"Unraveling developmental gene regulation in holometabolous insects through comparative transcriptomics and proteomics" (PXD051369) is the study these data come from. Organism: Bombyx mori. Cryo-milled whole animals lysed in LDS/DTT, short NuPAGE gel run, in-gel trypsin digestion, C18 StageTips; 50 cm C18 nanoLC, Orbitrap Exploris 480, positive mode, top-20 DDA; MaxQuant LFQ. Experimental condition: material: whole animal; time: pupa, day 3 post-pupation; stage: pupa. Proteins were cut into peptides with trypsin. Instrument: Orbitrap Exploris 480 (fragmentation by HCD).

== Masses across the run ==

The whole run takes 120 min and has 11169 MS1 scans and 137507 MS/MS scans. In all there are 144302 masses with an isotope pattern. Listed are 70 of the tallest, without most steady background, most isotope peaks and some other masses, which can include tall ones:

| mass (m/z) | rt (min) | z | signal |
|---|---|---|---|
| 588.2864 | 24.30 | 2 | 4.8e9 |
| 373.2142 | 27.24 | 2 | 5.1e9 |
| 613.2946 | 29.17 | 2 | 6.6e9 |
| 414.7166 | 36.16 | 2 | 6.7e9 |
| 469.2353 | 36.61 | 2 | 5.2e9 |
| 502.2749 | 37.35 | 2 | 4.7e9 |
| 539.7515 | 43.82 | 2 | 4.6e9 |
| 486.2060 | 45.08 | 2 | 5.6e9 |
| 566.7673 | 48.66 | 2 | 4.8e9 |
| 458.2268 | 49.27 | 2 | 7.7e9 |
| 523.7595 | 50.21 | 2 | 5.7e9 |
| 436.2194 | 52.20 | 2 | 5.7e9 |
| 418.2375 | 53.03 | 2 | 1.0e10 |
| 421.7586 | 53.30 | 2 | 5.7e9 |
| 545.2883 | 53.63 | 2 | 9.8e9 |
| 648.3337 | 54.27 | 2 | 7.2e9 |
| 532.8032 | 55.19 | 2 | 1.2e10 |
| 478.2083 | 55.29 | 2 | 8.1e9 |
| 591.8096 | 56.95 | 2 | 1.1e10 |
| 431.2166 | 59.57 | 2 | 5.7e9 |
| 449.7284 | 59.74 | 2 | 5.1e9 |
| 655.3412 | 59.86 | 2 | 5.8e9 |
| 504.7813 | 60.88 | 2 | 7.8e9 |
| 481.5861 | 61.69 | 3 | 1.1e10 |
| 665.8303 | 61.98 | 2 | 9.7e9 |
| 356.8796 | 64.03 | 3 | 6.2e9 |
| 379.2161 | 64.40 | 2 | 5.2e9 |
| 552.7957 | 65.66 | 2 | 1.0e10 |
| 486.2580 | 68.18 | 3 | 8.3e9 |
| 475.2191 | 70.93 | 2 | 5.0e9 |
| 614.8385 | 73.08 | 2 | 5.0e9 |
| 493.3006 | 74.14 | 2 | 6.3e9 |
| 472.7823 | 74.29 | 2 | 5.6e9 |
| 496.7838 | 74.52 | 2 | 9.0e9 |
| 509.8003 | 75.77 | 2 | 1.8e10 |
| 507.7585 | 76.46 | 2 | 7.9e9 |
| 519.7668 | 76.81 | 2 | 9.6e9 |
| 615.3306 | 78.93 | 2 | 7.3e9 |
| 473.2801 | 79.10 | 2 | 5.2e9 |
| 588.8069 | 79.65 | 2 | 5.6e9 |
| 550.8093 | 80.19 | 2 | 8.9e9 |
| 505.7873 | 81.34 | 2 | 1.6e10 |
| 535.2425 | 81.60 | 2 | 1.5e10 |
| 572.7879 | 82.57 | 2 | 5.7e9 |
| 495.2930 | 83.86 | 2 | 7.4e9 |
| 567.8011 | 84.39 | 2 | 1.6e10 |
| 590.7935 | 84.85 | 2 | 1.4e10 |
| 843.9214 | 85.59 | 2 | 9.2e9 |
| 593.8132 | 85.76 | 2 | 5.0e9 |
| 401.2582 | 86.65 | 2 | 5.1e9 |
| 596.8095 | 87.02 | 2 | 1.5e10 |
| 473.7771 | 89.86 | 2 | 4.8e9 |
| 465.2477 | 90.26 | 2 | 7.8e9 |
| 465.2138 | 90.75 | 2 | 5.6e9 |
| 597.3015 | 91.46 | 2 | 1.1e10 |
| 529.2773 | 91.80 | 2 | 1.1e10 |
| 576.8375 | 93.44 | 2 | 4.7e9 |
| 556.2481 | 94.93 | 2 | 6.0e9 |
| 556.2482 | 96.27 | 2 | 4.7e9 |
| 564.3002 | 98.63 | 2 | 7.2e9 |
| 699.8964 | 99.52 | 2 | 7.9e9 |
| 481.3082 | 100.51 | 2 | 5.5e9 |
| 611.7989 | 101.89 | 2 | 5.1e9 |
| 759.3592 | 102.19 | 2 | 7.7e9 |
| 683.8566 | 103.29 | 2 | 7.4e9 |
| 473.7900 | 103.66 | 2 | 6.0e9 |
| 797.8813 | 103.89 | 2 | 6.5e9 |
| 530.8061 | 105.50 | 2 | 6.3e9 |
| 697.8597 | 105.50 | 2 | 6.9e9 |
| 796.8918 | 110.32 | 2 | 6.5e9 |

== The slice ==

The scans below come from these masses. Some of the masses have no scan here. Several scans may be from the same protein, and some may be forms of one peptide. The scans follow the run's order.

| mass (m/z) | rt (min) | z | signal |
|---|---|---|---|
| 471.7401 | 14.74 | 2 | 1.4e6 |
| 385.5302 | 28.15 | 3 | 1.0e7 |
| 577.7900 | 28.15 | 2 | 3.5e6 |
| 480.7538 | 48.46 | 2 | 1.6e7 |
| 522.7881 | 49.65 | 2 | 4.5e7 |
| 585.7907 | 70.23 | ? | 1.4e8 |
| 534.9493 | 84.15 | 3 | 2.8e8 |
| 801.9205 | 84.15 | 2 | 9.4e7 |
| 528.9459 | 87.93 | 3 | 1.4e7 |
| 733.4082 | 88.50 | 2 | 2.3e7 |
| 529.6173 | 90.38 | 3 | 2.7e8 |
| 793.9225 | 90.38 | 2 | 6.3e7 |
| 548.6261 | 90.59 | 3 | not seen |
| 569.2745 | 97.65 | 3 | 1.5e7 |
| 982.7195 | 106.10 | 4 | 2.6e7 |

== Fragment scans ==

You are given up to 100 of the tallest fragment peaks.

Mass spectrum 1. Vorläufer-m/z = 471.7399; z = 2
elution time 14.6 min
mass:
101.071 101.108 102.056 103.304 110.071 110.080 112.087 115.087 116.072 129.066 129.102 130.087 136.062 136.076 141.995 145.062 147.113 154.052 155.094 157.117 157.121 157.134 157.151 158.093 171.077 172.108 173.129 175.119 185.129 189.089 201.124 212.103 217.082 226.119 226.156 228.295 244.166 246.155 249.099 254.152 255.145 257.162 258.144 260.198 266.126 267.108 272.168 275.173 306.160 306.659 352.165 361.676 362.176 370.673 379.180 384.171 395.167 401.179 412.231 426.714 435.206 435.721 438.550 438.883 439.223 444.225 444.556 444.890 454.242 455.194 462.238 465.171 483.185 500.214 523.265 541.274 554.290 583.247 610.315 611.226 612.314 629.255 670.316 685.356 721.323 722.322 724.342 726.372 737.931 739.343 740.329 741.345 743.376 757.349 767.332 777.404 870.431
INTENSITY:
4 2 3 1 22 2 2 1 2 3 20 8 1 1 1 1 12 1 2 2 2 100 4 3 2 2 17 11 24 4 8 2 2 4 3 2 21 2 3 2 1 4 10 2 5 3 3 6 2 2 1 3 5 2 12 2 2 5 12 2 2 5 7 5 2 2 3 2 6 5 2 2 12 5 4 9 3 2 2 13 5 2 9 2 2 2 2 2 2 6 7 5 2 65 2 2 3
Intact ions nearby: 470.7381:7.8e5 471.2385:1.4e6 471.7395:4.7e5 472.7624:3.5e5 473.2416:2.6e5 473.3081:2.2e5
Likeliest peptide: ALSEEHQK as its M+1 isotope
Certainty: very high, 99%
From: Glucosamine-6-phosphate isomerase (101746460, A0A8R2AKN6)
Labelled peaks: 147.113 -> y1 +K, 275.173 -> y2 +Q, 412.231 -> y3 +H, 541.274 -> y4 +E, 670.316 -> y5 +E, 757.349 -> y6 +S, 379.180 -> y6(2+), 870.431 -> y7 +L, 435.721 -> y7(2+), 185.129 -> b2 +AL, 129.102 -> y1-H2O, 130.087 -> y1-NH3, 257.162 -> y2-H2O, 258.144 -> y2-NH3, 523.265 -> y4-H2O, 739.343 -> y6-H2O, 740.329 -> y6-NH3, 426.714 -> y7-H2O(2+), 254.152 -> b3-H2O, 157.134 -> a2, 244.166 -> a3, 462.238 -> precursor-H2O(2+), 173.129 -> int LS-CO, 189.089 -> int SE-CO, 201.124 -> int LS, 217.082 -> int SE, 249.099 -> int EH-H2O, 266.126 -> int HQ, 267.108 -> int EH, 395.167 -> int EHQ, 483.185 -> int SEEH, 101.071 -> immonium Q, 101.108 -> immonium K, 102.056 -> immonium E, 110.071 -> immonium H

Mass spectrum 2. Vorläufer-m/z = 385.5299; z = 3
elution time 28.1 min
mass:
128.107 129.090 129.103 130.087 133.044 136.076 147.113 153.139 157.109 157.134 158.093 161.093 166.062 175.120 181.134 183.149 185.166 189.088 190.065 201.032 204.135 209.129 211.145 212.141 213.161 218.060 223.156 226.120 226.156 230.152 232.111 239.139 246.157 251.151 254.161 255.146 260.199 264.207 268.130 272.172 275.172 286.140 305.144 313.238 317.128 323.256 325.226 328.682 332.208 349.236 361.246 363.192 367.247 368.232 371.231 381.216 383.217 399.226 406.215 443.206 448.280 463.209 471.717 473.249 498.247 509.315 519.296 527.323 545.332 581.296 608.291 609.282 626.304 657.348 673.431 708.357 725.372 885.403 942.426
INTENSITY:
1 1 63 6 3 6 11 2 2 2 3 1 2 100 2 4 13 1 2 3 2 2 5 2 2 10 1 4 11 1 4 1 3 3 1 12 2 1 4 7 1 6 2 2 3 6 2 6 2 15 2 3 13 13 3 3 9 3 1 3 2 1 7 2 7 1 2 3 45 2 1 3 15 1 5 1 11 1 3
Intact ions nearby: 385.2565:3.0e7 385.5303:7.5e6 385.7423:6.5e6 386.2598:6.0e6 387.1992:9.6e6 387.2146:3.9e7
Likeliest peptide: IVGC(+57.02)VQDHAR
Certainty: very high, 99%
From: Thrombospondin type-1 domain-containing protein 4-like protein (100861590, H2E289)
Labelled peaks: 175.120 -> y1 +R, 246.157 -> y2 +A, 383.217 -> y3 +H, 498.247 -> y4 +D, 626.304 -> y5 +Q, 725.372 -> y6 +V, 363.192 -> y6(2+), 885.403 -> y7 +C(+57.02), 443.206 -> y7(2+), 942.426 -> y8 +G, 471.717 -> y8(2+), 213.161 -> b2 +IV, 657.348 -> b6, 157.109 -> y1-H2O, 158.093 -> y1-NH3, 608.291 -> y5-H2O, 609.282 -> y5-NH3, 305.144 -> y5-NH3(2+), 463.209 -> y8-NH3(2+), 185.166 -> a2, 317.128 -> int VGC(+57.02), 133.044 -> immonium C(cam)

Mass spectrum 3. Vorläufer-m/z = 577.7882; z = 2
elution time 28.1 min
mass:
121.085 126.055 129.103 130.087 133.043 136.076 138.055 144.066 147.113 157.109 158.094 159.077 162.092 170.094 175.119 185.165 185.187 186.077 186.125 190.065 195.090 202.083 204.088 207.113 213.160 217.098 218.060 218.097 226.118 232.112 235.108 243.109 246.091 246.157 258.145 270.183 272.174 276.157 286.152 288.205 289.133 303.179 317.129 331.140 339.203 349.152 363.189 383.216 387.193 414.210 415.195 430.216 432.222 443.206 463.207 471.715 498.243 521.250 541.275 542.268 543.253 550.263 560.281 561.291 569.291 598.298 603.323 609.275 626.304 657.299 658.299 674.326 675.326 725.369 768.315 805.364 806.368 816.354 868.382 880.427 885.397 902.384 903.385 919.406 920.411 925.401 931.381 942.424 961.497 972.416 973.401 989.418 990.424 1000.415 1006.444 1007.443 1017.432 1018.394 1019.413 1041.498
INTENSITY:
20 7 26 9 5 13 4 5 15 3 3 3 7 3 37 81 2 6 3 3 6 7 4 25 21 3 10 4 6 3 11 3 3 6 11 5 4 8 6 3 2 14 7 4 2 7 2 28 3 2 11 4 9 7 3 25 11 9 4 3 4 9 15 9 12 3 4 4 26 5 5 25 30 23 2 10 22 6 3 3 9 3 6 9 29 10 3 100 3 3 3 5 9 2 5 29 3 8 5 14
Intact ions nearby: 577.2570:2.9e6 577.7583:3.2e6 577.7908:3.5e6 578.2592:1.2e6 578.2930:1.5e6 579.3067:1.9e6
Same neutral mass as scan 2, in a different charge state and at about the same time. Shared peaks include scan 2's y4, y5, y6, y6(2+), y7, y7(2+), y8 and y8(2+).
Likeliest peptide: IVGC(+57.02)VQDHAR
Certainty: high, 90%
From: Thrombospondin type-1 domain-containing protein 4-like protein (100861590, H2E289)
Labelled peaks: 175.119 -> y1 +R, 246.157 -> y2 +A, 383.216 -> y3 +H, 498.243 -> y4 +D, 626.304 -> y5 +Q, 725.369 -> y6 +V, 363.189 -> y6(2+), 885.397 -> y7 +C(+57.02), 443.206 -> y7(2+), 942.424 -> y8 +G, 471.715 -> y8(2+), 1041.498 -> y9 +V, 521.250 -> y9(2+), 213.160 -> b2 +IV, 270.183 -> b3 +G, 430.216 -> b4 +C(+57.02), 157.109 -> y1-H2O, 158.094 -> y1-NH3, 609.275 -> y5-NH3, 868.382 -> y7-NH3, 925.401 -> y8-NH3, 463.207 -> y8-NH3(2+), 185.165 -> a2, 190.065 -> int GC(+57.02)-CO, 218.060 -> int GC(+57.02), 317.129 -> int VGC(+57.02), 133.043 -> immonium C(cam)
Probable second peptide in the scan: FSNMNQEQR (2+, m/z 577.26): 235.108 -> b2, 303.179 -> y2, 349.152 -> b3, 432.222 -> y3, 560.281 -> y4, 674.326 -> y5, 805.364 -> y6, 919.406 -> y7, 1006.444 -> y8

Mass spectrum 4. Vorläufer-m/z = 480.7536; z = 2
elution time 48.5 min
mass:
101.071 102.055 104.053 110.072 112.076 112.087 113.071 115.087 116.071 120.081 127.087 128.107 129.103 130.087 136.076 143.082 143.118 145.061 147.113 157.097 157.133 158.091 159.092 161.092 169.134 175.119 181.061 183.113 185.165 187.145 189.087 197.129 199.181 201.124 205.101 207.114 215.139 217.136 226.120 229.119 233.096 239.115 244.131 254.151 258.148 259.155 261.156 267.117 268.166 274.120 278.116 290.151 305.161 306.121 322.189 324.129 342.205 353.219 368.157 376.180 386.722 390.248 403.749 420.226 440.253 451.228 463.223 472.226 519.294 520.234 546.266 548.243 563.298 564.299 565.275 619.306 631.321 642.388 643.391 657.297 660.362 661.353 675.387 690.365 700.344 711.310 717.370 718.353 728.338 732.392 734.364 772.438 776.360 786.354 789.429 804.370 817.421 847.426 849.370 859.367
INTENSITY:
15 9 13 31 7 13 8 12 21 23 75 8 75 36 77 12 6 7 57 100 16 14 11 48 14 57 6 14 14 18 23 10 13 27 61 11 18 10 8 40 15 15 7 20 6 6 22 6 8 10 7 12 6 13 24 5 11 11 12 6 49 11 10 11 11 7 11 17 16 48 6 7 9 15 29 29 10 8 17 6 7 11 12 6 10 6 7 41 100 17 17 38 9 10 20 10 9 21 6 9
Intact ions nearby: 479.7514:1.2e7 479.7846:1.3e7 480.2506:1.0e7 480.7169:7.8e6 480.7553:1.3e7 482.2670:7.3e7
Likeliest peptide: LDLVGSDNK
Certainty: very high, 99%
From: Ras-related protein Rab-39B (A0A8R1WMU7)
Labelled peaks: 147.113 -> y1 +K, 261.156 -> y2 +N, 376.180 -> y3 +D, 463.223 -> y4 +S, 520.234 -> y5 +G, 619.306 -> y6 +V, 732.392 -> y7 +L, 847.426 -> y8 +D, 229.119 -> b2 +LD, 342.205 -> b3 +L, 700.344 -> b7, 129.103 -> y1-H2O, 130.087 -> y1-NH3, 244.131 -> y2-NH3, 201.124 -> a2

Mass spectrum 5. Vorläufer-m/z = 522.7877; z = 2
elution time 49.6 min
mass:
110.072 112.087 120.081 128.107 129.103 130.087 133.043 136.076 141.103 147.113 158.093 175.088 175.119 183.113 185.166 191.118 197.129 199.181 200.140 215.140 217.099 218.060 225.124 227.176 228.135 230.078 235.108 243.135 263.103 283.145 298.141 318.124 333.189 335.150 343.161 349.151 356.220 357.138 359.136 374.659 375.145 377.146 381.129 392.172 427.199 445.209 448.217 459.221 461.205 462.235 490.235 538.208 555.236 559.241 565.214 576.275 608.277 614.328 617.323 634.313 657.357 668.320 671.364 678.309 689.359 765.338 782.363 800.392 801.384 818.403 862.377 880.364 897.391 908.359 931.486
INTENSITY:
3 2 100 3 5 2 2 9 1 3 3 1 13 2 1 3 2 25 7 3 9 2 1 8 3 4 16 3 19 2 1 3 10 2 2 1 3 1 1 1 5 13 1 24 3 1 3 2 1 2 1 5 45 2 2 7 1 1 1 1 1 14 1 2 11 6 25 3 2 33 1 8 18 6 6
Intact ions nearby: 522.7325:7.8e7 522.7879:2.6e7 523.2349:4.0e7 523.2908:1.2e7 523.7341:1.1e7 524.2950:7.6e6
Likeliest peptide: IIEIQDGTR
Certainty: very high, 99%
From: Ras-related protein Rab-39B (A0A8R1WMU7)
Labelled peaks: 175.119 -> y1 +R, 333.189 -> y3 +GT, 448.217 -> y4 +D, 576.275 -> y5 +Q, 689.359 -> y6 +I, 818.403 -> y7 +E, 931.486 -> y8 +I, 227.176 -> b2 +II, 356.220 -> b3 +E, 158.093 -> y1-NH3, 800.392 -> y7-H2O, 199.181 -> a2, 112.087 -> immonium R-NH3

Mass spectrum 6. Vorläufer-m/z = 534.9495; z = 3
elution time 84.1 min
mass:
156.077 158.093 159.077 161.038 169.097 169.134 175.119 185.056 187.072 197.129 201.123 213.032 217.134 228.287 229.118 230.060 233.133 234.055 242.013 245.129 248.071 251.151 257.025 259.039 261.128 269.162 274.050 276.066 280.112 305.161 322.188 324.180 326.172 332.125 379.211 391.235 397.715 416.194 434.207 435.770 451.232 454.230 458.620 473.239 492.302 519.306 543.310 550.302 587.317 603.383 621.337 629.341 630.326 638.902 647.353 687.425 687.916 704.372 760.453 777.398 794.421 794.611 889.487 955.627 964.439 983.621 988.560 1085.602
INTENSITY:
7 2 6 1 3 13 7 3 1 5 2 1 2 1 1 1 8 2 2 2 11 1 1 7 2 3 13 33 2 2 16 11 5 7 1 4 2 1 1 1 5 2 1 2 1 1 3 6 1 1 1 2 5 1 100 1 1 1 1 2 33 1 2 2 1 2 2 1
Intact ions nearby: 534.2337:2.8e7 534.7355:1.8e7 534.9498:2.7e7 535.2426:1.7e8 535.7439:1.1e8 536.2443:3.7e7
Likeliest peptide: M(+15.99)IADAPVEIQHIIH
Certainty: very high, 99%
From: Glucosamine-6-phosphate isomerase (101746460, A0A8R2AKN6)
Labelled peaks: 156.077 -> y1 +H, 269.162 -> y2 +I, 519.306 -> y4 +HI, 760.453 -> y6 +IQ, 889.487 -> y7 +E, 988.560 -> y8 +V, 543.310 -> y9(2+) +P, 261.128 -> b2 +M(+15.99)I, 251.151 -> y2-H2O, 197.129 -> b2-CH4SO, 454.230 -> b5-CH4SO, 233.133 -> a2, 326.172 -> int PVE, 379.211 -> int IQH, 704.372 -> int PVEIQH
Probable second peptide in the scan: DC(+57.02)FPVEFR (2+, m/z 535.24): 175.119 -> y1, 276.066 -> b2, 322.188 -> y2, 451.232 -> y3, 550.302 -> y4, 647.353 -> y5, 794.421 -> y6

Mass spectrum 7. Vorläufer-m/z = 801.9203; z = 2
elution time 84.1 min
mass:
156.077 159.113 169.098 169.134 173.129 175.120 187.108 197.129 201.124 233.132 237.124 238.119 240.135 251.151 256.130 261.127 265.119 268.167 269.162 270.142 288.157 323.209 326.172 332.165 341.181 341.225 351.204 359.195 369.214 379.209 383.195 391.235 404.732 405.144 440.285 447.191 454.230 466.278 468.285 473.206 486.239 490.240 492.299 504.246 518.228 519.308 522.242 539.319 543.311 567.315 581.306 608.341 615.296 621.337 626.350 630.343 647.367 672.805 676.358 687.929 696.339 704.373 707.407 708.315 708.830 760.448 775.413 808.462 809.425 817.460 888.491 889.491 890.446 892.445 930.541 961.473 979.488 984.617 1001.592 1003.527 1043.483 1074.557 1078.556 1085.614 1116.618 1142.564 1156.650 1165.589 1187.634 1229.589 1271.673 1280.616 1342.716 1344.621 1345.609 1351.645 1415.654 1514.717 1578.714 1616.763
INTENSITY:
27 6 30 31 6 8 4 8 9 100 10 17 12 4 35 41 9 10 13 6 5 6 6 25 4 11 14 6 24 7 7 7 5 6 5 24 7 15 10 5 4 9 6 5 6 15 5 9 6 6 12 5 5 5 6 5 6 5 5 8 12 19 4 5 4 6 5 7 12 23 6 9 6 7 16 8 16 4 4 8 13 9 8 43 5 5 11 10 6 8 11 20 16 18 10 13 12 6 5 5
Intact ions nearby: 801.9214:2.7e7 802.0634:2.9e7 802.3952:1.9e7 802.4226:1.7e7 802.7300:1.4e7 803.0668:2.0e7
Same neutral mass as scan 6, at another charge and at about the same time. The peaks in common include scan 6's b2, y1, y2, y4, y6, y7 and y9(2+).
Likeliest peptide: M(+15.99)IADAPVEIQHIIH
Certainty: very high, 99%
From: Glucosamine-6-phosphate isomerase (101746460, A0A8R2AKN6)
Labelled peaks: 156.077 -> y1 +H, 269.162 -> y2 +I, 519.308 -> y4 +HI, 647.367 -> y5 +Q, 760.448 -> y6 +I, 889.491 -> y7 +E, 1085.614 -> y9 +PV, 543.311 -> y9(2+), 1156.650 -> y10 +A, 1271.673 -> y11 +D, 1342.716 -> y12 +A, 261.127 -> b2 +M(+15.99)I, 332.165 -> b3 +A, 447.191 -> b4 +D, 518.228 -> b5 +A, 251.151 -> y2-H2O, 630.343 -> y5-NH3, 197.129 -> b2-CH4SO, 268.167 -> b3-CH4SO, 383.195 -> b4-CH4SO, 454.230 -> b5-CH4SO, 696.339 -> b7-H2O, 233.132 -> a2, 326.172 -> int PVE, 379.209 -> int IQH, 567.315 -> int PVEIQ, 704.373 -> int PVEIQH

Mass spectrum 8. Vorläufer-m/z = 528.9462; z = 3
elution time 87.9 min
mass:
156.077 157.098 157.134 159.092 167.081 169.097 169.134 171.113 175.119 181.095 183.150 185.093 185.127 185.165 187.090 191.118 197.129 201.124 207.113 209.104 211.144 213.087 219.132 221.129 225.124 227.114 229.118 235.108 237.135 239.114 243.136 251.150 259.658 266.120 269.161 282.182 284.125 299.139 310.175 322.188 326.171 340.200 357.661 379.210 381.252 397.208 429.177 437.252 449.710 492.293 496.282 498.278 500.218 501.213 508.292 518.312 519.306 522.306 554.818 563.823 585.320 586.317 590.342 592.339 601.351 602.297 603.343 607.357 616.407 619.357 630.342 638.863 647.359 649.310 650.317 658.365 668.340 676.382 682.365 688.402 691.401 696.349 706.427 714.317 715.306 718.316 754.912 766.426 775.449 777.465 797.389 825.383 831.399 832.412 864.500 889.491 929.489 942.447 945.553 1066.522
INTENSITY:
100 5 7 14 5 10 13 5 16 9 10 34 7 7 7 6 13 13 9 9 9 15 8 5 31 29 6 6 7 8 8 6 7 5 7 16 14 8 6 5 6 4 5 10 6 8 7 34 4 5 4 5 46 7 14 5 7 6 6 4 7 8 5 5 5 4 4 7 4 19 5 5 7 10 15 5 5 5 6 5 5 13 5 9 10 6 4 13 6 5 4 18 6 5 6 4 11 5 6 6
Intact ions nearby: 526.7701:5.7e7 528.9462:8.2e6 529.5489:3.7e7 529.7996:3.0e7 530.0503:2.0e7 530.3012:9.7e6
Relative to scan 7, the neutral mass is about 18.01 Da lighter. Recurring here: that scan's y1, y2, y4, y5 and y7. Moved by the same mass: that scan's b4 to 429.177, b5 to 500.218.
Likeliest peptide: M(+15.99)IAD(-18.01)APVEIQHIIH
Certainty: high, 85%
Competing matches: none of these (very low, 15%)
From: Glucosamine-6-phosphate isomerase (101746460, A0A8R2AKN6)
Labelled peaks: 156.077 -> y1 +H, 269.161 -> y2 +I, 519.306 -> y4 +HI, 647.359 -> y5 +Q, 889.491 -> y7 +EI, 429.177 -> b4, 500.218 -> b5 +A, 825.383 -> b8 +PVE, 1066.522 -> b10 +IQ, 602.297 -> b11(2+) +H, 251.150 -> y2-H2O, 630.342 -> y5-NH3, 197.129 -> b2-CH4SO, 797.389 -> a8, 326.171 -> int PVE, 379.210 -> int IQH, 397.208 -> int APVE, 492.293 -> int IQHI

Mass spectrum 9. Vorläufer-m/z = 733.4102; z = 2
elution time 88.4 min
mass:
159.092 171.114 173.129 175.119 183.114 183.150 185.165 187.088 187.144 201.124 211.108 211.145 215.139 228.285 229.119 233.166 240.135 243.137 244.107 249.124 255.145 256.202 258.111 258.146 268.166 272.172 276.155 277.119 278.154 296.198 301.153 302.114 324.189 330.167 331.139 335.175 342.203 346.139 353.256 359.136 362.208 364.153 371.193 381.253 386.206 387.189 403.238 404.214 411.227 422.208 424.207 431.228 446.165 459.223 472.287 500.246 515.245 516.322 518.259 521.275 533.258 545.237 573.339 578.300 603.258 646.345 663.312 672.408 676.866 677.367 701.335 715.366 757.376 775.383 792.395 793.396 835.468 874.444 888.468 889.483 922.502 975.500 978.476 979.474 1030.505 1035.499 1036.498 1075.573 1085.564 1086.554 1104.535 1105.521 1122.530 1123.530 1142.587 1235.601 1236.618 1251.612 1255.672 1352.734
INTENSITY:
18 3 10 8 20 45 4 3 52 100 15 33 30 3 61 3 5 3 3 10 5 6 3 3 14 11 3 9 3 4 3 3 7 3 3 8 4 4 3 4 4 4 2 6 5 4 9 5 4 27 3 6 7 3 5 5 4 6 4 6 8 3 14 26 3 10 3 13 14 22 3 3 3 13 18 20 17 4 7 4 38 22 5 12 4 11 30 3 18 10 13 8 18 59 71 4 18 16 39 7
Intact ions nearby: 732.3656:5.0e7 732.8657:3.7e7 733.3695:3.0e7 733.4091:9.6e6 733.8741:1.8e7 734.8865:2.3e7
Likeliest peptide: LPLGYSYVTTVPR
Certainty: very high, 99%
From: Thrombospondin type-1 domain-containing protein 4-like protein (100861590, H2E289)
Labelled peaks: 175.119 -> y1 +R, 272.172 -> y2 +P, 472.287 -> y4 +TV, 573.339 -> y5 +T, 672.408 -> y6 +V, 835.468 -> y7 +Y, 922.502 -> y8 +S, 1085.564 -> y9 +Y, 1142.587 -> y10 +G, 1255.672 -> y11 +L, 1352.734 -> y12 +P, 676.866 -> y12(2+), 211.145 -> b2 +LP, 381.253 -> b4 +LG, 255.145 -> y2-NH3, 183.150 -> a2, 353.256 -> a4, 268.166 -> int PLG, 431.228 -> int PLGY, 518.259 -> int PLGYS
Probable second peptide in the scan: EVISGWDVGVSGMK (2+, m/z 732.37): 229.119 -> b2, 278.154 -> y2, 335.175 -> y3, 342.203 -> b3, 422.208 -> y4, 521.275 -> y5, 578.300 -> y6, 677.367 -> y7, 792.395 -> y8, 978.476 -> y9, 1035.499 -> y10, 1122.530 -> y11

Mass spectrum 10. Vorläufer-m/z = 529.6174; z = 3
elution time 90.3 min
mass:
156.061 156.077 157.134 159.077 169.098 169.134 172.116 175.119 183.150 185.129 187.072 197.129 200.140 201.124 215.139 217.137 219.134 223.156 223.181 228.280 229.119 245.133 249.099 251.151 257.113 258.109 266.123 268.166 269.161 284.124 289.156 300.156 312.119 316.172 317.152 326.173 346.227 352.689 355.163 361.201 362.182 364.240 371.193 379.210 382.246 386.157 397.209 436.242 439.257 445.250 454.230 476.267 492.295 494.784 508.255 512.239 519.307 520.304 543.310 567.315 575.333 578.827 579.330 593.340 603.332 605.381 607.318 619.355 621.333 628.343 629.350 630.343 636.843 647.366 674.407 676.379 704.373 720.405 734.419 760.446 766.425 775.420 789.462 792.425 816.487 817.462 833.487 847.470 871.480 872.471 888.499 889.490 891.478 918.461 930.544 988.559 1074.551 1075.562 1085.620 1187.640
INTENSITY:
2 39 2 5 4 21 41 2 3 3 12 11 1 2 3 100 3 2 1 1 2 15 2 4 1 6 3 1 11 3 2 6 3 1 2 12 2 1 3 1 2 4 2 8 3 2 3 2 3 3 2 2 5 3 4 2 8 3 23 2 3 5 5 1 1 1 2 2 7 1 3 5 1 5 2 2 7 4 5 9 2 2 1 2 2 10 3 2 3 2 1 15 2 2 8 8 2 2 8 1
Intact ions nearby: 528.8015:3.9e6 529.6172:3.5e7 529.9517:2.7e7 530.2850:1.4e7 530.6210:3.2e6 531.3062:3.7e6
Compared with scan 7, the neutral mass is about 16.00 Da lighter. Recurring here: scan 7's y1, y2, y4, y5, y6, y7, y9 and y9(2+). Shifted by that mass: that scan's b2 to 245.133, b3 to 316.172.
Likeliest peptide: MIADAPVEIQHIIH
Certainty: very high, 99%
From: Glucosamine-6-phosphate isomerase (101746460, A0A8R2AKN6)
Labelled peaks: 156.077 -> y1 +H, 269.161 -> y2 +I, 382.246 -> y3 +I, 519.307 -> y4 +H, 647.366 -> y5 +Q, 760.446 -> y6 +I, 889.490 -> y7 +E, 445.250 -> y7(2+), 988.559 -> y8 +V, 494.784 -> y8(2+), 1085.620 -> y9 +P, 543.310 -> y9(2+), 578.827 -> y10(2+) +A, 245.133 -> b2 +MI, 316.172 -> b3 +A, 251.151 -> y2-H2O, 630.343 -> y5-NH3, 871.480 -> y7-H2O, 872.471 -> y7-NH3, 436.242 -> y7-H2O(2+), 217.137 -> a2, 157.134 -> int IA-CO, 159.077 -> int AD-CO, 169.098 -> int AP, 169.134 -> int PV-CO, 185.129 -> int IA, 187.072 -> int AD, 197.129 -> int PV, 201.124 -> int VE-CO, 229.119 -> int VE, 258.109 -> int ADA, 266.123 -> int QH, 268.166 -> int APV, 284.124 -> int DAP, 300.156 -> int IAD, 326.173 -> int PVE, 355.163 -> int ADAP, 371.193 -> int EIQ, 379.210 -> int IQH, 397.209 -> int APVE, 439.257 -> int PVEI, 492.295 -> int IQHI, 508.255 -> int EIQH, 567.315 -> int PVEIQ, 704.373 -> int PVEIQH, 579.330 -> y10(2+) M+1

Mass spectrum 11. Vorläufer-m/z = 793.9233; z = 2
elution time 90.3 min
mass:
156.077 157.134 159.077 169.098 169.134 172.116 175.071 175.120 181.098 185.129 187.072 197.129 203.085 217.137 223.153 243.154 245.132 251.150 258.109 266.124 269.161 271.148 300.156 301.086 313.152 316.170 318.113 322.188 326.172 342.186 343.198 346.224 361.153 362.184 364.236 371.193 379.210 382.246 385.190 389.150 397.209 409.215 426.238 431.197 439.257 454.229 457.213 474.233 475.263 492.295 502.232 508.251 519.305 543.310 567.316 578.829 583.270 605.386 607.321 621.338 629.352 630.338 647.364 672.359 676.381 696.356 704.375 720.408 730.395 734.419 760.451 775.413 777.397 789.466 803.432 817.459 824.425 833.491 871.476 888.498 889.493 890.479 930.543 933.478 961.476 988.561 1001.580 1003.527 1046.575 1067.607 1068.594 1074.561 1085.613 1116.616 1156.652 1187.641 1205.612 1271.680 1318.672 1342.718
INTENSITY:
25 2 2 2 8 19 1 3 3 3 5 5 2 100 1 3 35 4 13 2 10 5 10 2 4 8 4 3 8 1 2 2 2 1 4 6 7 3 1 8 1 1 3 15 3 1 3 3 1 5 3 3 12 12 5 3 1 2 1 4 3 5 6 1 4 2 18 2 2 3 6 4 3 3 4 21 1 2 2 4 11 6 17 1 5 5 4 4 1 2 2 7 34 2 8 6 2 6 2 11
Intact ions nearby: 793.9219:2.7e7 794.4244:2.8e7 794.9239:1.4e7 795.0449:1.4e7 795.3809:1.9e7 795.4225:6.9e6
Same neutral mass as scan 10, in a different charge state and at about the same time. Shared peaks include that scan's y4, y5, y6, y7, y8, y9, y9(2+) and y10(2+).
Likeliest peptide: MIADAPVEIQHIIH
Certainty: very high, 99%
From: Glucosamine-6-phosphate isomerase (101746460, A0A8R2AKN6)
Labelled peaks: 156.077 -> y1 +H, 269.161 -> y2 +I, 382.246 -> y3 +I, 519.305 -> y4 +H, 647.364 -> y5 +Q, 760.451 -> y6 +I, 889.493 -> y7 +E, 988.561 -> y8 +V, 1085.613 -> y9 +P, 543.310 -> y9(2+), 1156.652 -> y10 +A, 578.829 -> y10(2+), 1271.680 -> y11 +D, 1342.718 -> y12 +A, 245.132 -> b2 +MI, 316.170 -> b3 +A, 431.197 -> b4 +D, 502.232 -> b5 +A, 1205.612 -> b11, 251.150 -> y2-H2O, 364.236 -> y3-H2O, 630.338 -> y5-NH3, 871.476 -> y7-H2O, 1067.607 -> y9-H2O, 1068.594 -> y9-NH3, 217.137 -> a2, 157.134 -> int IA-CO, 159.077 -> int AD-CO, 169.098 -> int AP, 169.134 -> int PV-CO, 185.129 -> int IA, 187.072 -> int AD, 197.129 -> int PV, 258.109 -> int ADA, 266.124 -> int QH, 300.156 -> int IAD, 326.172 -> int PVE, 371.193 -> int EIQ, 379.210 -> int IQH, 397.209 -> int APVE, 439.257 -> int PVEI, 492.295 -> int IQHI, 508.251 -> int EIQH, 567.316 -> int PVEIQ, 704.375 -> int PVEIQH

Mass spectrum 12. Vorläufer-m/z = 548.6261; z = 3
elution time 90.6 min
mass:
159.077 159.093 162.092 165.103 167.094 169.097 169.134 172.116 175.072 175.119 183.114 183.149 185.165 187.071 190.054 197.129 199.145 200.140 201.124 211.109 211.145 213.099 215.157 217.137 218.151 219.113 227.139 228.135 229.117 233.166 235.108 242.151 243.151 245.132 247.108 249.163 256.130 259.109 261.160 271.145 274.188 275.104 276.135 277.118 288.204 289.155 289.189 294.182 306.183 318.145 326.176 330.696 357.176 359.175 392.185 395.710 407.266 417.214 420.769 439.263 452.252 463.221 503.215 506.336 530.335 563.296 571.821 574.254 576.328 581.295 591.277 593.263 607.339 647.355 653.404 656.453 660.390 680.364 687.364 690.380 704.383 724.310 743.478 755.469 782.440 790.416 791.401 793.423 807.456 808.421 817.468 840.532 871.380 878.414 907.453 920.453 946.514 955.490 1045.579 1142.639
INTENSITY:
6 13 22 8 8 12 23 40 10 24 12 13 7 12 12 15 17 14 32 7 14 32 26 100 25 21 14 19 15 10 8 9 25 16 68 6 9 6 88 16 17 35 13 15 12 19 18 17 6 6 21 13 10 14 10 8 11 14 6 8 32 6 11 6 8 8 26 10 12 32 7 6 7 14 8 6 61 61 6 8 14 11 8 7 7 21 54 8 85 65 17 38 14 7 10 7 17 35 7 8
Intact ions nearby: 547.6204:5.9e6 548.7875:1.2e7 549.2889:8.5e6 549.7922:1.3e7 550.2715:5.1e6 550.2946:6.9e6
Compared with scan 11, the neutral mass is about 57.02 Da heavier. Shared peaks include scan 11's b2. Moved by the same mass: that scan's y1 to 213.099, y3 to 439.263, y4 to 576.328, y5 to 704.383, y6 to 817.468.
Likeliest peptide: MIADAPVEIQHIIH(+57.02)
Certainty: moderate, 75%
Competing matches: none of these (very low, 25%)
From: Glucosamine-6-phosphate isomerase (101746460, A0A8R2AKN6), if the peptide is right
Labelled peaks: 213.099 -> y1 +H(+57.02), 439.263 -> y3 +II, 576.328 -> y4 +H, 704.383 -> y5 +Q, 817.468 -> y6 +I, 946.514 -> y7 +E, 1045.579 -> y8 +V, 1142.639 -> y9 +P, 571.821 -> y9(2+), 607.339 -> y10(2+) +A, 245.132 -> b2 +MI, 687.364 -> y5-NH3, 217.137 -> a2

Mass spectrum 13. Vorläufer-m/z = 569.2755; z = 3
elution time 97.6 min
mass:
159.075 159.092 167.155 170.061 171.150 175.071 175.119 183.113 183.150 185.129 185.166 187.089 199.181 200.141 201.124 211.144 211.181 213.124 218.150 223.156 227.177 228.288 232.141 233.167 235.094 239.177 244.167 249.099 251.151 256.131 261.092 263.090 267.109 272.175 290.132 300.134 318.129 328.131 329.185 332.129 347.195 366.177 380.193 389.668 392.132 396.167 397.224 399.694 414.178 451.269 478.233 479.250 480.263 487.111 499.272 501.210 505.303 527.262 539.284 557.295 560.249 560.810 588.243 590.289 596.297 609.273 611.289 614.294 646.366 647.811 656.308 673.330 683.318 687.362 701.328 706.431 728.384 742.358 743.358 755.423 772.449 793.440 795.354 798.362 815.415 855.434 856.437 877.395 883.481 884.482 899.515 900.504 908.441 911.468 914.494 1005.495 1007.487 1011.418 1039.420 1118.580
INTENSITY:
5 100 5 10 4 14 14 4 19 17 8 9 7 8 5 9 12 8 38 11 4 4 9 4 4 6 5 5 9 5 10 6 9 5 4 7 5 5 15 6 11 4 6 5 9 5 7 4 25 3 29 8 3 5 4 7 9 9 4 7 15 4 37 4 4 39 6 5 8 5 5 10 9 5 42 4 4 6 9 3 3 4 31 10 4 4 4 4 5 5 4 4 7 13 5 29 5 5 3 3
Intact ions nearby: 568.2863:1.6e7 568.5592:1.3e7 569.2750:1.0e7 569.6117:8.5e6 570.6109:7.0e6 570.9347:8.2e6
Likeliest peptide: SSFEHIPLWMMEAK
Certainty: very high, 99%
From: Ras-related protein Rab-39B (A0A8R1WMU7)
Labelled peaks: 218.150 -> y2 +AK, 347.195 -> y3 +E, 478.233 -> y4 +M, 609.273 -> y5 +M, 795.354 -> y6 +W, 908.441 -> y7 +L, 1005.495 -> y8 +P, 1118.580 -> y9 +I, 175.071 -> b2 +SS, 588.243 -> b5 +FEH, 701.328 -> b6 +I, 399.694 -> b7(2+) +P, 911.468 -> b8 +L, 200.141 -> y2-H2O, 201.124 -> y2-NH3, 329.185 -> y3-H2O, 389.668 -> y6-NH3(2+), 683.318 -> b6-H2O, 560.249 -> a5, 673.330 -> a6, 183.150 -> int IP-CO, 211.144 -> int IP, 223.156 -> int HI-CO, 235.094 -> int MM-CO, 249.099 -> int EH-H2O, 251.151 -> int HI, 261.092 -> int ME, 263.090 -> int MM, 267.109 -> int EH, 290.132 -> int WM-CO, 318.129 -> int WM, 332.129 -> int MEA, 380.193 -> int EHI, 392.132 -> int MME, 396.167 -> int FEH-H2O, 397.224 -> int PLW, 414.178 -> int FEH, 501.210 -> int SFEH, 527.262 -> int FEHI, 159.092 -> immonium W

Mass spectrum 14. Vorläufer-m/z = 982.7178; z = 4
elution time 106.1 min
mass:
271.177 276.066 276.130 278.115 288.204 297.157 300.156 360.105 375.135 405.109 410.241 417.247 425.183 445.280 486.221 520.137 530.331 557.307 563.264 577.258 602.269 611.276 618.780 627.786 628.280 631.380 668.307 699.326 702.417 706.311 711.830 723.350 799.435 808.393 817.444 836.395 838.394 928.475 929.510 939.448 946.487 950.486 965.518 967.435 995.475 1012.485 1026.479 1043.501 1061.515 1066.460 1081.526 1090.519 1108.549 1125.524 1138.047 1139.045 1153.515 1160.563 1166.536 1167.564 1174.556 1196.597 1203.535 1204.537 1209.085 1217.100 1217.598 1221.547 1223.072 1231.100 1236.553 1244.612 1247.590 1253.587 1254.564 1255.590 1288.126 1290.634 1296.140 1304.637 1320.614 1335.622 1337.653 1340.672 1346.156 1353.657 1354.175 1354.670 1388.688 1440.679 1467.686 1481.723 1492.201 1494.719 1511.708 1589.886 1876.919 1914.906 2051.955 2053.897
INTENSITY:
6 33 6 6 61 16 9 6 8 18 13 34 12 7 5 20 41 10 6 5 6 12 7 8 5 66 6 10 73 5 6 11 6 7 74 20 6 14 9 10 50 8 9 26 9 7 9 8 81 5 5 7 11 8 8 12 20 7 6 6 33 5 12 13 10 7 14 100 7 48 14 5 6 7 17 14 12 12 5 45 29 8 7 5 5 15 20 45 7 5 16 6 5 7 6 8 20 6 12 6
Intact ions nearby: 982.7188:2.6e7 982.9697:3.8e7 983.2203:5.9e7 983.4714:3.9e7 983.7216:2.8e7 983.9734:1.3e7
Likeliest peptide: AVEEGVNHMWTVSAFQQHPQALFVC(+57.02)DEDATLELR
Certainty: very high, 99%
From: Glucosamine-6-phosphate isomerase (101746460, A0A8R2AKN6)
Labelled peaks: 288.204 -> y2 +LR, 417.247 -> y3 +E, 530.331 -> y4 +L, 631.380 -> y5 +T, 702.417 -> y6 +A, 817.444 -> y7 +D, 946.487 -> y8 +E, 1061.515 -> y9 +D, 1221.547 -> y10 +C(+57.02), 611.276 -> y10(2+), 1320.614 -> y11 +V, 1467.686 -> y12 +F, 1876.919 -> y16, 1209.085 -> y20(2+), 1244.612 -> y21(2+) +A, 1288.126 -> y22(2+) +S, 1337.653 -> y23(2+) +V, 300.156 -> b3 +AVE, 486.221 -> b5 +EG, 699.326 -> b7 +VN, 836.395 -> b8 +H, 967.435 -> b9 +M, 1153.515 -> b10 +W, 577.258 -> b10(2+), 1254.564 -> b11 +T, 627.786 -> b11(2+), 1511.708 -> b14 +VSA, 1914.906 -> b17 +FQQ, 2051.955 -> b18 +H, 1026.479 -> b18(2+), 1139.045 -> b20(2+) +PQ, 1174.556 -> b21(2+) +A, 1231.100 -> b22(2+) +L, 1304.637 -> b23(2+) +F, 1354.175 -> b24(2+) +V, 271.177 -> y2-NH3, 799.435 -> y7-H2O, 928.475 -> y8-H2O, 1043.501 -> y9-H2O, 1203.535 -> y10-H2O, 602.269 -> y10-H2O(2+), 1236.553 -> b11-H2O, 618.780 -> b11-H2O(2+), 1335.622 -> b12-H2O, 668.307 -> b12-H2O(2+), 711.830 -> b13-H2O(2+), 808.393 -> a8, 1125.524 -> a10, 276.066 -> int C(+57.02)D, 297.157 -> int PQA, 360.105 -> int DED, 375.135 -> int VC(+57.02)D, 405.109 -> int C(+57.02)DE, 410.241 -> int PQAL, 520.137 -> int C(+57.02)DED, 557.307 -> int PQALF, 1204.537 -> y10-H2O M+1, 1354.670 -> b24(2+) M+1

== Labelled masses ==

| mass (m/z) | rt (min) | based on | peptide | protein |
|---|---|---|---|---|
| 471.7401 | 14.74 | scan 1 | ALSEEHQK as its M+1 isotope | Glucosamine-6-phosphate isomerase (A0A8R2AKN6) |
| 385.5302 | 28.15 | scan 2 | IVGC(+57.02)VQDHAR | Thrombospondin type-1 domain-containing protein 4-like protein (H2E289) |
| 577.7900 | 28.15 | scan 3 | IVGC(+57.02)VQDHAR | Thrombospondin type-1 domain-containing protein 4-like protein (H2E289) |
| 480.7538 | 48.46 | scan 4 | LDLVGSDNK | Ras-related protein Rab-39B (A0A8R1WMU7) |
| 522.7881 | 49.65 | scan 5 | IIEIQDGTR | Ras-related protein Rab-39B (A0A8R1WMU7) |
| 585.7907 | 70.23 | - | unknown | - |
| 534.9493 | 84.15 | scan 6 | M(+15.99)IADAPVEIQHIIH | Glucosamine-6-phosphate isomerase (A0A8R2AKN6) |
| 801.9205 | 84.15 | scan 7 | M(+15.99)IADAPVEIQHIIH | Glucosamine-6-phosphate isomerase (A0A8R2AKN6) |
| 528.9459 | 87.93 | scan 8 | M(+15.99)IAD(-18.01)APVEIQHIIH | Glucosamine-6-phosphate isomerase (A0A8R2AKN6) |
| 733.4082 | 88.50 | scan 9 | LPLGYSYVTTVPR | Thrombospondin type-1 domain-containing protein 4-like protein (H2E289) |
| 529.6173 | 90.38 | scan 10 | MIADAPVEIQHIIH | Glucosamine-6-phosphate isomerase (A0A8R2AKN6) |
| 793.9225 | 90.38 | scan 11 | MIADAPVEIQHIIH | Glucosamine-6-phosphate isomerase (A0A8R2AKN6) |
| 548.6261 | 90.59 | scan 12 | MIADAPVEIQHIIH(+57.02) (uncertain) | Glucosamine-6-phosphate isomerase (A0A8R2AKN6), if the peptide is right |
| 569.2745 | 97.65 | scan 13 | SSFEHIPLWMMEAK | Ras-related protein Rab-39B (A0A8R1WMU7) |
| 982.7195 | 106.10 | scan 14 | AVEEGVNHMWTVSAFQQHPQALFVC(+57.02)DEDATLELR | Glucosamine-6-phosphate isomerase (A0A8R2AKN6) |

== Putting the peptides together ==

- Scans 1, 6, 7, 8, 10, 11 and 14: 3 peptides of Glucosamine-6-phosphate isomerase (101746460, A0A8R2AKN6). These scans cover residues 215-248 and 257-278 of its 278 residues. Scan 12 may belong here too.
- Scans 2, 3 and 9: 2 peptides of Thrombospondin type-1 domain-containing protein 4-like protein (100861590, H2E289). These scans cover residues 48-60 and 294-303 of its 574 residues.
- Scans 4, 5 and 13: 3 peptides of Ras-related protein Rab-39B (A0A8R1WMU7). These scans cover residues 50-58, 96-109 and 126-134 of its 222 residues.